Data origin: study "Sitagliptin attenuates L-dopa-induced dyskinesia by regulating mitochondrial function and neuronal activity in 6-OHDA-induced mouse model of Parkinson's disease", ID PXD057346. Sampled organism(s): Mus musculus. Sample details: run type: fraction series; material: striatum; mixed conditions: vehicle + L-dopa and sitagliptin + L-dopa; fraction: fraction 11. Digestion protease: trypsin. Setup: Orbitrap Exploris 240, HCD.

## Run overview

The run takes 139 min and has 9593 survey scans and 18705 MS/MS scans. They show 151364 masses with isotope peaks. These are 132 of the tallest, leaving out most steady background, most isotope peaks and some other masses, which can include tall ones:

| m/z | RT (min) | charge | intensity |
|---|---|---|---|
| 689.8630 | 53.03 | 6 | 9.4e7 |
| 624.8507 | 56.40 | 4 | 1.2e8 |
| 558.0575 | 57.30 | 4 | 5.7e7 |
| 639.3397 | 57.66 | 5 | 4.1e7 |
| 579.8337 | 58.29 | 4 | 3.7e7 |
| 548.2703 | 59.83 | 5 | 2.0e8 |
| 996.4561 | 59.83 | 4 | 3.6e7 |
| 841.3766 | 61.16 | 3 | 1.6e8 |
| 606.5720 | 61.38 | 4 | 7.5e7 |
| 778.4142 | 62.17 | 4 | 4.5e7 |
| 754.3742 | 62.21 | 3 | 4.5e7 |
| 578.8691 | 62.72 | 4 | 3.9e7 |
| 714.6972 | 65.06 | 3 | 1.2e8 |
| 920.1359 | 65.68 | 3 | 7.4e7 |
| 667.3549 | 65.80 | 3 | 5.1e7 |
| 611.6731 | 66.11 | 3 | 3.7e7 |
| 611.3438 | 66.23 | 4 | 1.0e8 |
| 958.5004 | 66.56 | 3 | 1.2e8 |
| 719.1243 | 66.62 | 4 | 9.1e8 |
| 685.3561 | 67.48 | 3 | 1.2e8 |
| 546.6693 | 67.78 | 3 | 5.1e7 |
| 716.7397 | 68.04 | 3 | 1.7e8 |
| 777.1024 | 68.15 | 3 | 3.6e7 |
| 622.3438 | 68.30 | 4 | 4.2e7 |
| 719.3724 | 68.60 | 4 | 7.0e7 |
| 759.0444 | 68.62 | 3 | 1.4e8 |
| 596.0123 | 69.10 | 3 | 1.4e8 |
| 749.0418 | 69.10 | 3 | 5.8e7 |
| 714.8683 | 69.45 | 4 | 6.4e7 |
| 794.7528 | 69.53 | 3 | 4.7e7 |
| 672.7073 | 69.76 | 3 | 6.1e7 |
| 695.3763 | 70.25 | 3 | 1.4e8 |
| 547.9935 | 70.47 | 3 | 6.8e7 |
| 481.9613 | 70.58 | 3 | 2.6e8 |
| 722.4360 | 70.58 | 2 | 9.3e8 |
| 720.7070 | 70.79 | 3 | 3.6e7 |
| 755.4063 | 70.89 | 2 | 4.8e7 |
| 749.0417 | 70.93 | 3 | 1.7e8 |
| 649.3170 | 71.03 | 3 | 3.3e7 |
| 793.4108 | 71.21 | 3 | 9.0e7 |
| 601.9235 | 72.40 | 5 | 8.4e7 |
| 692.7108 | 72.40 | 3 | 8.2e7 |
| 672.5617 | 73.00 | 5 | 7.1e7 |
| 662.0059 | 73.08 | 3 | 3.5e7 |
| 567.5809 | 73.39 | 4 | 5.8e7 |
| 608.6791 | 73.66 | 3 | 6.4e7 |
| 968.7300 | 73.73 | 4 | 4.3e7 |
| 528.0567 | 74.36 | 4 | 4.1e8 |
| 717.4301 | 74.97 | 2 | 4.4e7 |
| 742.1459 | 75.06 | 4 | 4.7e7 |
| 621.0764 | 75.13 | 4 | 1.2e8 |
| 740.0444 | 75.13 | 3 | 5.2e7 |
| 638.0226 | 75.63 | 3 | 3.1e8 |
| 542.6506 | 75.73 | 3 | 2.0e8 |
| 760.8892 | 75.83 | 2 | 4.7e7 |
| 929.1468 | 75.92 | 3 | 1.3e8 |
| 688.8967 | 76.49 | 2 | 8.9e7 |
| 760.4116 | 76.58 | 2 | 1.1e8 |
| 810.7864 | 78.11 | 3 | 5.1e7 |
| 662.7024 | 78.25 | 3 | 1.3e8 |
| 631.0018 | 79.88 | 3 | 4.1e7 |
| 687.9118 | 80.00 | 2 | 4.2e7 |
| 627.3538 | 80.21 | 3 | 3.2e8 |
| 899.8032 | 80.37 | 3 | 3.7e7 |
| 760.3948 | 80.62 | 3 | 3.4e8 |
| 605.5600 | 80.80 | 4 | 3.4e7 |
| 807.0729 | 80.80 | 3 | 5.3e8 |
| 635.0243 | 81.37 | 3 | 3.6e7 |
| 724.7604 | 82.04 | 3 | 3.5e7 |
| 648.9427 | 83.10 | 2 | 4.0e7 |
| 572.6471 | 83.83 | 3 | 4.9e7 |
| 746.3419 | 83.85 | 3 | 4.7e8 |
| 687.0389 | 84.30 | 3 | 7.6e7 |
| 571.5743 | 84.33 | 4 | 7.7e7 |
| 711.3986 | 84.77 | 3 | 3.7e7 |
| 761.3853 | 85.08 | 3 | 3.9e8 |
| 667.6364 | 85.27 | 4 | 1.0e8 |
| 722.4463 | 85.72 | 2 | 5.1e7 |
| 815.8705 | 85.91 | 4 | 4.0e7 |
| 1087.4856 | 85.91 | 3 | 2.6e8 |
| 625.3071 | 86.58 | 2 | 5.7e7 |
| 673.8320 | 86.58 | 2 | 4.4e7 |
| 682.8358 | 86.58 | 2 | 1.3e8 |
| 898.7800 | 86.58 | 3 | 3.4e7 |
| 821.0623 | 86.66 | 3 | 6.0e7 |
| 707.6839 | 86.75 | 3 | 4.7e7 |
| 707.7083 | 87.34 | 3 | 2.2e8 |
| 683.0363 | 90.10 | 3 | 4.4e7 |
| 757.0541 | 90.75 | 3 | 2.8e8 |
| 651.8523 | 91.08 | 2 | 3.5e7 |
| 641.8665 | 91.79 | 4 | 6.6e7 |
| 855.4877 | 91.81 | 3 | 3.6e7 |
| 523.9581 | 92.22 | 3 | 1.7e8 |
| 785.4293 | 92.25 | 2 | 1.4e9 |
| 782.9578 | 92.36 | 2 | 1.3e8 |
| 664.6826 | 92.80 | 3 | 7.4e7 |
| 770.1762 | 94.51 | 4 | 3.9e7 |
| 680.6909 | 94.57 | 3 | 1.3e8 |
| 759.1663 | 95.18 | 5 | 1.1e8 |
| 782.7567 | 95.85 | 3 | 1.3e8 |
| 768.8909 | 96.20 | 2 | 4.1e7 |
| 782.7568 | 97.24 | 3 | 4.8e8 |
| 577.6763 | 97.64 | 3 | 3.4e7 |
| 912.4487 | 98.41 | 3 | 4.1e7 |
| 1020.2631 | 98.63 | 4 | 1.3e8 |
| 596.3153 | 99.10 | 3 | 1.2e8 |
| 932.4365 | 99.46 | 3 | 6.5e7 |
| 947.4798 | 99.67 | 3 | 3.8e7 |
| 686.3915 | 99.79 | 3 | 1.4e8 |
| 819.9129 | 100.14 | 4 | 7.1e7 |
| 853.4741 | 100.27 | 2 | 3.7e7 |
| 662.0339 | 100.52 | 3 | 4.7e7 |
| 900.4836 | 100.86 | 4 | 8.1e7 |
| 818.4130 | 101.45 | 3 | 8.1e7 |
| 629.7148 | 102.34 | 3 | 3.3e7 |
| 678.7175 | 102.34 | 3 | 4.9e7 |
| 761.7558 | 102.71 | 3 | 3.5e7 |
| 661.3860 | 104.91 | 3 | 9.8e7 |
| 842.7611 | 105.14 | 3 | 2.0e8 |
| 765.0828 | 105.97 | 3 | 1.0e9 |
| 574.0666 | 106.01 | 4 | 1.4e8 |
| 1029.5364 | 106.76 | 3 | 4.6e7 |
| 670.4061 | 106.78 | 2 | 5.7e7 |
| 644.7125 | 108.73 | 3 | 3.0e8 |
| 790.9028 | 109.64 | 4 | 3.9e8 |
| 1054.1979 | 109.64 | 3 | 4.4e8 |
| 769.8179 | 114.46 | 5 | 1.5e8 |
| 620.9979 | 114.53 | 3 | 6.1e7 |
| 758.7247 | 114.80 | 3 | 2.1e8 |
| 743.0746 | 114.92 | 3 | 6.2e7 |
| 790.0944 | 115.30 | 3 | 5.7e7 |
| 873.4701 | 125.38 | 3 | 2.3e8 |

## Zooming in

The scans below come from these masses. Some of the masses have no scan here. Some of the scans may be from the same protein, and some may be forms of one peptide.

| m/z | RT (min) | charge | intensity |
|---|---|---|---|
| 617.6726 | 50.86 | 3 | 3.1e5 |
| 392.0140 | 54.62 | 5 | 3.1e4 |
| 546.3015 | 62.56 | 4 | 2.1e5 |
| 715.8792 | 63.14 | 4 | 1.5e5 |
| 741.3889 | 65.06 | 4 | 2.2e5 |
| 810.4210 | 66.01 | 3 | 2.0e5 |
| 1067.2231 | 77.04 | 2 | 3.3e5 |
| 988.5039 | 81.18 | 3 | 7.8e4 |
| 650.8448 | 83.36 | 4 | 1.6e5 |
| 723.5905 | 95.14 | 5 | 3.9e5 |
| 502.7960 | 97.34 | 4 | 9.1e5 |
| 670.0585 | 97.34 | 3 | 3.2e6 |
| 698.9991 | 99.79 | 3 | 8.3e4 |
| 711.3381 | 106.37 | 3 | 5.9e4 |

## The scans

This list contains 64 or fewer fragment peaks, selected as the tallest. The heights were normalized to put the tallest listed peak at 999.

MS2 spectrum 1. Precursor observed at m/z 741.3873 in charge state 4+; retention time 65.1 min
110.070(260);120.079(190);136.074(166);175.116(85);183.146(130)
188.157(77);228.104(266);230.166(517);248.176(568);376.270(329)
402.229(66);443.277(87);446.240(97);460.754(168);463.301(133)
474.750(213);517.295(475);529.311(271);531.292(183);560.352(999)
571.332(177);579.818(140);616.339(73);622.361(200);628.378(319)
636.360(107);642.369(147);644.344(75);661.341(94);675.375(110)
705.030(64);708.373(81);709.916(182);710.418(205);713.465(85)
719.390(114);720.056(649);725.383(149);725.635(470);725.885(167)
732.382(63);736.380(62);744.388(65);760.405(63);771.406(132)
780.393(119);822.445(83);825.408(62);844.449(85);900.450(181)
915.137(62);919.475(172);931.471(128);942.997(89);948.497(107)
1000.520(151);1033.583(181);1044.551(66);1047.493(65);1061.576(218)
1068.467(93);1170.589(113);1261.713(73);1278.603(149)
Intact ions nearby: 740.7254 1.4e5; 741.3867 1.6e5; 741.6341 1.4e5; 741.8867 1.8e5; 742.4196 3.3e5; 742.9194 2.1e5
Candidate: none found

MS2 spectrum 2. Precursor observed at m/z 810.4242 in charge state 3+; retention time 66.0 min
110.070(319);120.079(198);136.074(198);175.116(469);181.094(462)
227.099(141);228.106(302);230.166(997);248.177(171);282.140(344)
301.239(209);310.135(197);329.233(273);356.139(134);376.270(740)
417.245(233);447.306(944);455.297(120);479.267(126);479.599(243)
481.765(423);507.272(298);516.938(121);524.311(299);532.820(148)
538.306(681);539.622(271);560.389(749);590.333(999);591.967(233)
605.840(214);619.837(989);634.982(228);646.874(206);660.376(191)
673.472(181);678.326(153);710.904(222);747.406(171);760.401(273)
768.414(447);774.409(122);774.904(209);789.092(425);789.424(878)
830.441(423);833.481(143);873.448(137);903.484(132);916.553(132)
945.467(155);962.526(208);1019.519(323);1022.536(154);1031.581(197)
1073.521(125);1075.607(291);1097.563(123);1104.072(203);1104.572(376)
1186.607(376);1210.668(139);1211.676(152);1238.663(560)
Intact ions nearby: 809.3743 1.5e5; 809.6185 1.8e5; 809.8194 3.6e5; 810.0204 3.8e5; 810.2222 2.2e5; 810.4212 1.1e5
Candidate: (+229.16)-VYSK(+229.16)QDLQDM(+15.99)SQMILR 99%
Protein: Protein-arginine deiminase type-2 (Padi2, Q08642)
Peak identities: Imm-Y at 136.074; y1 at 175.116; cleaved tag at 230.166; a1 at 301.239; b1 at 329.233; b5-NH3++ at 524.311; b5++ at 532.820; b6++ at 590.333; b7++ at 646.874; y5 at 660.376; b8++ at 710.904; y6 at 747.406; b9++ at 768.414; precursor-CH4SO+++ at 789.092; precursor-CH4SO+++ M+1 at 789.424; y7-CH4SO at 830.441; y8-CH4SO at 945.467; y9-CH4SO at 1073.521; y10-CH4SO at 1186.607

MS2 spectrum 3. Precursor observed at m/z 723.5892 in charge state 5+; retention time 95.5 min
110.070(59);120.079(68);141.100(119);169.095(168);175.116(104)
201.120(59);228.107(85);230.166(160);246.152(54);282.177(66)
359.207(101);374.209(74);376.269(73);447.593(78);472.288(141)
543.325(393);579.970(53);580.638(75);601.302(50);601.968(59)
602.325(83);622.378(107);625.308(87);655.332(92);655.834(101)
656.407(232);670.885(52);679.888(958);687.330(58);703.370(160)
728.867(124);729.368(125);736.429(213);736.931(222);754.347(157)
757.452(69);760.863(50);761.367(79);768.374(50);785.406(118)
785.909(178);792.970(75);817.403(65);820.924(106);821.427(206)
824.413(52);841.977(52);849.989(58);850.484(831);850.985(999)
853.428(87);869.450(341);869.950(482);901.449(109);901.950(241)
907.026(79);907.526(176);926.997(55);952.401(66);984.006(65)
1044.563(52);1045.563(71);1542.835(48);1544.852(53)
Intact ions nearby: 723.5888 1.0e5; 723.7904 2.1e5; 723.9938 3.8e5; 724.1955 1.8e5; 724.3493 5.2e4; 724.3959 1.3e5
Candidate: (+229.16)-ELALTEK(+229.16)DIIDLPALFK(+229.16)M(+15.99)DENHQAR 90%
Protein: Protein-arginine deiminase type-2 (Padi2, Q08642)
Peak identities: Imm-H at 110.070; Imm-F at 120.079; PA-CO internal at 141.100; PA internal at 169.095; y1 at 175.116; cleaved tag at 230.166; y2 at 246.152; LPA internal at 282.177; b1 at 359.207; y3 at 374.209; b2 at 472.288; b3 at 543.325; y13+++ at 601.302; EK(+229.16)D internal at 602.325; b7++ at 622.378; y5 at 625.308; y9-CH4SO++ at 655.332; y9-CH4SO++ M+1 at 655.834; b4 at 656.407; b8-H2O++ at 670.885; b8++ at 679.888; y9++ at 687.330; TEK(+229.16)D internal at 703.370; y10-CH4SO++ at 728.867; y10-CH4SO++ M+1 at 729.368; b9++ at 736.429; b9++ M+1 at 736.931; y6 at 754.347; b5 at 757.452; y10++ at 760.863; y10++ M+1 at 761.367; y11-CH4SO++ at 785.406; y11-CH4SO++ M+1 at 785.909; b10++ at 792.970; y11++ at 817.403; b11-NH3++ at 841.977; b11++ at 850.484; b11++ M+1 at 850.985; y13-CH4SO++ at 869.450; y13-CH4SO++ M+1 at 869.950; y13++ at 901.449; b12++ at 907.026; y8-CH4SO at 952.401

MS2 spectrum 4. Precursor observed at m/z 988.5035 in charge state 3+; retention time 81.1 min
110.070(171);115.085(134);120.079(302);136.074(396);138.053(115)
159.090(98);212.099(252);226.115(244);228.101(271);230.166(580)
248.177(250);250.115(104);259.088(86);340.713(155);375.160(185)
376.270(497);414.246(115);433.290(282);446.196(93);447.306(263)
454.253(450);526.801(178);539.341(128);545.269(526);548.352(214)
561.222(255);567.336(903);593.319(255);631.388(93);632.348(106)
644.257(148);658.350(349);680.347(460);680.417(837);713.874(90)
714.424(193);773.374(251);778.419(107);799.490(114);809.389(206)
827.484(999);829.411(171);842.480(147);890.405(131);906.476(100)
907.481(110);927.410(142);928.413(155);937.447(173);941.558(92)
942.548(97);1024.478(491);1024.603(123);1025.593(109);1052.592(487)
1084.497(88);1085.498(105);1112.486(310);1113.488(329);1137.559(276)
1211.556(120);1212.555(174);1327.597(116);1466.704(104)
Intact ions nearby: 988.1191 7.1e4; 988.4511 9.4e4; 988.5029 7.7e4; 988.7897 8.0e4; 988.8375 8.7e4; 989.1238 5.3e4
Candidate: (+229.16)-SHLIFPQPNYADTLISQESC(+57.02)GK(+229.16) 99%
Protein: Protocadherin gamma-A4 (Pcdhga4, Q91XY4)
Peak identities: Imm-H at 110.070; Imm-F at 120.079; Imm-Y at 136.074; PN internal at 212.099; PQ internal at 226.115; cleaved tag at 230.166; b4++ at 340.713; PNY internal at 375.160; y1 at 376.270; b5++ at 414.246; y2 at 433.290; PNYA internal at 446.196; b2 at 454.253; b7++ at 526.801; a3 at 539.341; PNYAD internal at 561.222; b3 at 567.336; y3 at 593.319; b9++ at 632.348; y4 at 680.347; b4 at 680.417; b10++ at 713.874; a5 at 799.490; y5 at 809.389; b5 at 827.484; y6 at 937.447; y7 at 1024.478; a7 at 1024.603; b7 at 1052.592; y8 at 1137.559; y11 at 1466.704

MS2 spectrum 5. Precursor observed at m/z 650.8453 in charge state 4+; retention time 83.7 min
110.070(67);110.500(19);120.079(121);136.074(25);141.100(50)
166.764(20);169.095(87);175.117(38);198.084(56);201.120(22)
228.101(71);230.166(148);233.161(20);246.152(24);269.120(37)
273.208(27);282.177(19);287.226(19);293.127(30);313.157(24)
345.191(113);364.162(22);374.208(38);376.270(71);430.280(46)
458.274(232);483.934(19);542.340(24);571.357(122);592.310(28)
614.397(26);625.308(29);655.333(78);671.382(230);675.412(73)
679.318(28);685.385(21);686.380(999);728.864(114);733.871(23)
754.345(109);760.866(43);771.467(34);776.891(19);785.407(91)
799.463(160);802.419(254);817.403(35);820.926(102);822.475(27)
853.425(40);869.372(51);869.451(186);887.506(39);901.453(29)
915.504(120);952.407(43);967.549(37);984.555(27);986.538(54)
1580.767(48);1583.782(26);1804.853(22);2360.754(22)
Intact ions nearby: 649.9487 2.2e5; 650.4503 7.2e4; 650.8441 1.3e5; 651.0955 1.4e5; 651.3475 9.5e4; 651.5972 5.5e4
Compared with scan 3, the neutral mass is about 1013.56 Da lighter. The peaks in common include scan 3's y1, y2, y3, y5, y6, y10++, y11++ and y13++.
Candidate: (+229.16)-DIIDLPALFK(+229.16)M(+15.99)DENHQAR 99%
Protein: Protein-arginine deiminase type-2 (Padi2, Q08642)
Peak identities: Imm-H at 110.070; Imm-F at 120.079; PA-CO internal at 141.100; PA internal at 169.095; y1 at 175.117; cleaved tag at 230.166; y2 at 246.152; LPA internal at 282.177; y5++ at 313.157; b1 at 345.191; y3 at 374.208; a2 at 430.280; b2 at 458.274; b3 at 571.357; y5 at 625.308; b4 at 686.380; y10-CH4SO++ at 728.864; y6 at 754.345; y10++ at 760.866; a5 at 771.467; y11-CH4SO++ at 785.407; b5 at 799.463; y11++ at 817.403; y7 at 869.372; y13-CH4SO++ at 869.451; y13++ at 901.453; y8-CH4SO at 952.407; b7 at 967.549

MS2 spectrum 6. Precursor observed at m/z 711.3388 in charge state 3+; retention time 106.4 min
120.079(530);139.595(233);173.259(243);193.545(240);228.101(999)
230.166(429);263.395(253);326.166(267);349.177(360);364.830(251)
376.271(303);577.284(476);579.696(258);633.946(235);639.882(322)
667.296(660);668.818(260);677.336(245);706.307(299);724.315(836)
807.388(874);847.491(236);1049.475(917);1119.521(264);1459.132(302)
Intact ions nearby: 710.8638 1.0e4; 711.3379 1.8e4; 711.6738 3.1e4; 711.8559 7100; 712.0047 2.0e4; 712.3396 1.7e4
Candidate: (+229.16)-C(+57.02)YNGPLDLVFM(+15.99)IDSSR 90%
Protein: Matrilin-4 (Matn4, O89029)
Peak identities: Imm-F at 120.079; cleaved tag at 230.166; PLD internal at 326.166; y3 at 349.177; y5 at 577.284; b3 at 667.296; b4-H2O at 706.307; b4 at 724.315; y7-CH4SO at 807.388; b7 at 1049.475

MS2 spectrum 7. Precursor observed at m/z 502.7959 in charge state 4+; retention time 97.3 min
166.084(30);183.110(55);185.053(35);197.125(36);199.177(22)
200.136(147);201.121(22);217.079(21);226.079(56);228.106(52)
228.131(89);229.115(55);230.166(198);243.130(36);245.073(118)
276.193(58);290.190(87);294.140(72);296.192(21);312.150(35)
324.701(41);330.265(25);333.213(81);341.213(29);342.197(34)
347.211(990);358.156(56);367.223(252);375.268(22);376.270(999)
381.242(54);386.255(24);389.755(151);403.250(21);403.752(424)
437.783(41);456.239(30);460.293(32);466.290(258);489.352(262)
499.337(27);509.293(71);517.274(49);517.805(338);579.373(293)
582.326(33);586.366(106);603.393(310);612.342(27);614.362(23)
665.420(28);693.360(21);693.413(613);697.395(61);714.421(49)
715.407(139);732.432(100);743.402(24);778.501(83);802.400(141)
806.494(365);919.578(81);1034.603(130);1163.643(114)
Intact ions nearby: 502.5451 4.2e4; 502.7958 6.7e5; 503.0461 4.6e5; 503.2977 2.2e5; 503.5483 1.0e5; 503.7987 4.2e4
Candidate: (+229.16)-HVLNLLDEIENIK(+229.16) 99%
Protein: Exocyst complex component 4 (Exoc4, O35382)
Peak identities: LN-CO internal at 200.136; LD-CO internal at 201.121; DE-CO internal at 217.079; LN internal at 228.131; LD internal at 229.115; cleaved tag at 230.166; EI internal at 243.130; DE internal at 245.073; b3++ at 290.190; LNL internal at 341.213; LLD internal at 342.197; b4++ at 347.211; LDE internal at 358.156; b1 at 367.223; y1 at 376.270; b5++ at 403.752; NLLD internal at 456.239; b6++ at 460.293; b2 at 466.290; y2 at 489.352; b7-NH3++ at 509.293; b7++ at 517.805; b3 at 579.373; b8++ at 582.326; y3-NH3 at 586.366; y3 at 603.393; a4 at 665.420; b4 at 693.413; y4-H2O at 714.421; y4 at 732.432; a5 at 778.501; b5 at 806.494; b6 at 919.578; b7 at 1034.603; b8 at 1163.643

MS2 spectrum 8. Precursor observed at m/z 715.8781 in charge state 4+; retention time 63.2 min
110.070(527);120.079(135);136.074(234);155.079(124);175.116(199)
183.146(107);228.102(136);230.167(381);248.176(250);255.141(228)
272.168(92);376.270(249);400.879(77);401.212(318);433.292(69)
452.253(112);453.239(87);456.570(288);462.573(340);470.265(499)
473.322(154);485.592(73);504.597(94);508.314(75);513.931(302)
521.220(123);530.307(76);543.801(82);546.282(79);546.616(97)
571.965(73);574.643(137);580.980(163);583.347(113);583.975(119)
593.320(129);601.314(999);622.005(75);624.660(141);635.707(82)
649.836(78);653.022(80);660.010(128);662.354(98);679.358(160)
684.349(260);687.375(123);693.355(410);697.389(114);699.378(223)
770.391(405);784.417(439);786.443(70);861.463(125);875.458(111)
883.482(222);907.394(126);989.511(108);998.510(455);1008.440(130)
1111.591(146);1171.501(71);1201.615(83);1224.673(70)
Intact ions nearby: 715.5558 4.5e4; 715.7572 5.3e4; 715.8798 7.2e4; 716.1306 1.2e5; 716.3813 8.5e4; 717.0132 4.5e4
Candidate: (+229.16)-MSSHGK(+229.16)DPSPGPLIDVSNIPTPR 99%
Protein: Exocyst complex component 4 (Exoc4, O35382)
Peak identities: Imm-H at 110.070; PG internal at 155.079; y1 at 175.116; cleaved tag at 230.167; y2-NH3 at 255.141; y2 at 272.168; b7+++ at 401.212; y4-H2O at 452.253; y4-NH3 at 453.239; b9+++ at 462.573; y4 at 470.265; b11+++ at 513.931; GK(+229.16)D internal at 530.307; b6++ at 543.801; b12+++ at 546.282; b12+++ M+1 at 546.616; y5 at 583.347; b13+++ at 583.975; PGPLID internal at 593.320; b7++ at 601.314; b8++ at 649.836; b15+++ at 660.010; b9-H2O++ at 684.349; b9++ at 693.355; y6 at 697.389; b11++ at 770.391; y7 at 784.417; b13++ at 875.458; y8 at 883.482; b15++ at 989.511; y9 at 998.510; y10 at 1111.591; b7 at 1201.615; y11 at 1224.673

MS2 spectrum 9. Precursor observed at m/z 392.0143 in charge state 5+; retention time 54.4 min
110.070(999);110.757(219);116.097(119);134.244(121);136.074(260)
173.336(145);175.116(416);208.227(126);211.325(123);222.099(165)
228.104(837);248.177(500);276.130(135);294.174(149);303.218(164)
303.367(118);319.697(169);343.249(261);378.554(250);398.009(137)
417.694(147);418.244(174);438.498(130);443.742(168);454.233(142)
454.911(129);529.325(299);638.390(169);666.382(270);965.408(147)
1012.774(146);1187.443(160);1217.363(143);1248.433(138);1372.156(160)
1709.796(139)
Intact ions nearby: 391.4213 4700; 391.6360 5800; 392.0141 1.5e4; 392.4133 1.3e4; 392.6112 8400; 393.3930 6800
Candidate: no reliable match

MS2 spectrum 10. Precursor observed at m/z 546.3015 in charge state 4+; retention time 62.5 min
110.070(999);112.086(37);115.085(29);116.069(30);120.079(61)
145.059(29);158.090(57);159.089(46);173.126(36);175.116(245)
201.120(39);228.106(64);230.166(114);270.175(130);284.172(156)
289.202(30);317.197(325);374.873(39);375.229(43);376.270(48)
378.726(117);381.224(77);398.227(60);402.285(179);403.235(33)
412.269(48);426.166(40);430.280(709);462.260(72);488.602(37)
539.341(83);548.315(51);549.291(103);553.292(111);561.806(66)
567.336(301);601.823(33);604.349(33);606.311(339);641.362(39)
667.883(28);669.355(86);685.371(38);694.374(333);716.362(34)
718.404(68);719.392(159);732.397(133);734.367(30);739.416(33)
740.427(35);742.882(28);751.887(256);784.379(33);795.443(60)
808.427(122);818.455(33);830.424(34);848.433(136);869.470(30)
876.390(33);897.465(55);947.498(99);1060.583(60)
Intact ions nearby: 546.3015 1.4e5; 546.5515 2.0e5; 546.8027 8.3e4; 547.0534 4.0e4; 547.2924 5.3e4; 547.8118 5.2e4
Candidate: (+229.16)-SLHLDGNRLVELGSSSLR 99%
Protein: Leucine-rich repeat and fibronectin type-III domain-containing protein 4 (Lrfn4, Q80XU8)
Peak identities: Imm-H at 110.070; Imm-R-NH3 at 112.086; GS internal at 145.059; y1-NH3 at 158.090; SL-CO internal at 173.126; y1 at 175.116; SL internal at 201.120; cleaved tag at 230.166; b3++ at 284.172; a1 at 289.202; b1 at 317.197; b8+++ at 374.873; y3 at 375.229; b5++ at 398.227; a2 at 402.285; b2-H2O at 412.269; b2 at 430.280; y4 at 462.260; b11+++ at 488.602; a3 at 539.341; y5 at 549.291; b8-NH3++ at 553.292; b8++ at 561.806; b3 at 567.336; y6 at 606.311; b10++ at 667.883; y13-H2O++ at 685.371; y13++ at 694.374; y7 at 719.392; b11++ at 732.397; y14-H2O++ at 742.882; y14++ at 751.887; b5 at 795.443; y15++ at 808.427; y8-H2O at 830.424; y8 at 848.433; y9 at 947.498; y10 at 1060.583

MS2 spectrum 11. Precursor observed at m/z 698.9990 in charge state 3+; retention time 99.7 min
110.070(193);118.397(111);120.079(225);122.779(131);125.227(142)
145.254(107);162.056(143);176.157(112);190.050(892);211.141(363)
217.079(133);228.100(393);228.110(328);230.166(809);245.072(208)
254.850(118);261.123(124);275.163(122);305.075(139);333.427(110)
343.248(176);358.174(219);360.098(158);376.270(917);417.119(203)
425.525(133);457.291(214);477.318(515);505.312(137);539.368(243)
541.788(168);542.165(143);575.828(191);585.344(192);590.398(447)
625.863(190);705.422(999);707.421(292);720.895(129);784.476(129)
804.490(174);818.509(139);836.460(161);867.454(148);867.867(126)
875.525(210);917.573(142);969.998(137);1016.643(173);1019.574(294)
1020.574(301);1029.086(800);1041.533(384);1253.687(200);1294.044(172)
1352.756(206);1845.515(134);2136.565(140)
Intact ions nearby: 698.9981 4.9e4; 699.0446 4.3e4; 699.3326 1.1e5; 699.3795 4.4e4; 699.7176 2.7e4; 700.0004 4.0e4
Candidate: (+42.01)-M(+15.99)DEDGLPLM(+15.99)GSGIDLTK(+229.16) 99%
Protein: WASH complex subunit 3 (Washc3, Q9CR27)
Peak identities: a1 at 162.056; b1 at 190.050; cleaved tag at 230.166; b2 at 305.075; PLM(+15.99) internal at 358.174; DED internal at 360.098; y1 at 376.270; DEDG internal at 417.119; y2 at 477.318; b5-CH4SO at 542.165; y3 at 590.398; y4 at 705.422; y5 at 818.509; y6 at 875.525; y8 at 1019.574; y8 M+1 at 1020.574

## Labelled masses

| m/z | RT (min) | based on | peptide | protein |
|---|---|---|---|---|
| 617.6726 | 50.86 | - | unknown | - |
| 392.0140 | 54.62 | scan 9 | unknown | - |
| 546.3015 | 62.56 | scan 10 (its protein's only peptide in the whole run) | (+229.16)-SLHLDGNRLVELGSSSLR | Lrfn4 (rests on one peptide) |
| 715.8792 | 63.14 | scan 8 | (+229.16)-MSSHGK(+229.16)DPSPGPLIDVSNIPTPR | Exoc4 |
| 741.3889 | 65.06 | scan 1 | unknown | - |
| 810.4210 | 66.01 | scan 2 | (+229.16)-VYSK(+229.16)QDLQDM(+15.99)SQMILR | Padi2 |
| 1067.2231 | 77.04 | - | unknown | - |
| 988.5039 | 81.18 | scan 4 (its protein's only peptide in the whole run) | (+229.16)-SHLIFPQPNYADTLISQESC(+57.02)GK(+229.16) | Pcdhga4 (rests on one peptide) |
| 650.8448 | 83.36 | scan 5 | (+229.16)-DIIDLPALFK(+229.16)M(+15.99)DENHQAR | Padi2 |
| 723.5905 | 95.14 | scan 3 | (+229.16)-ELALTEK(+229.16)DIIDLPALFK(+229.16)M(+15.99)DENHQAR | Padi2 |
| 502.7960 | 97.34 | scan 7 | (+229.16)-HVLNLLDEIENIK(+229.16) | Exoc4 |
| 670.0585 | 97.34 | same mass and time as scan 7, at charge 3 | (+229.16)-HVLNLLDEIENIK(+229.16) | Exoc4 |
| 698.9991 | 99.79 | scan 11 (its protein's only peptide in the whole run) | (+42.01)-M(+15.99)DEDGLPLM(+15.99)GSGIDLTK(+229.16) | Washc3 (rests on one peptide) |
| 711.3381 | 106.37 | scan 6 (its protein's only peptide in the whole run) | (+229.16)-C(+57.02)YNGPLDLVFM(+15.99)IDSSR | Matn4 (rests on one peptide) |

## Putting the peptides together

- Scans 2, 3 and 5: 3 peptides of Protein-arginine deiminase type-2 (Padi2, Q08642). These scans cover residues 180-195 and 566-590 of its 673 residues.
- Scans 7 and 8: 2 peptides of Exocyst complex component 4 (Exoc4, O35382). These scans cover residues 123-135 and 218-240 of its 975 residues.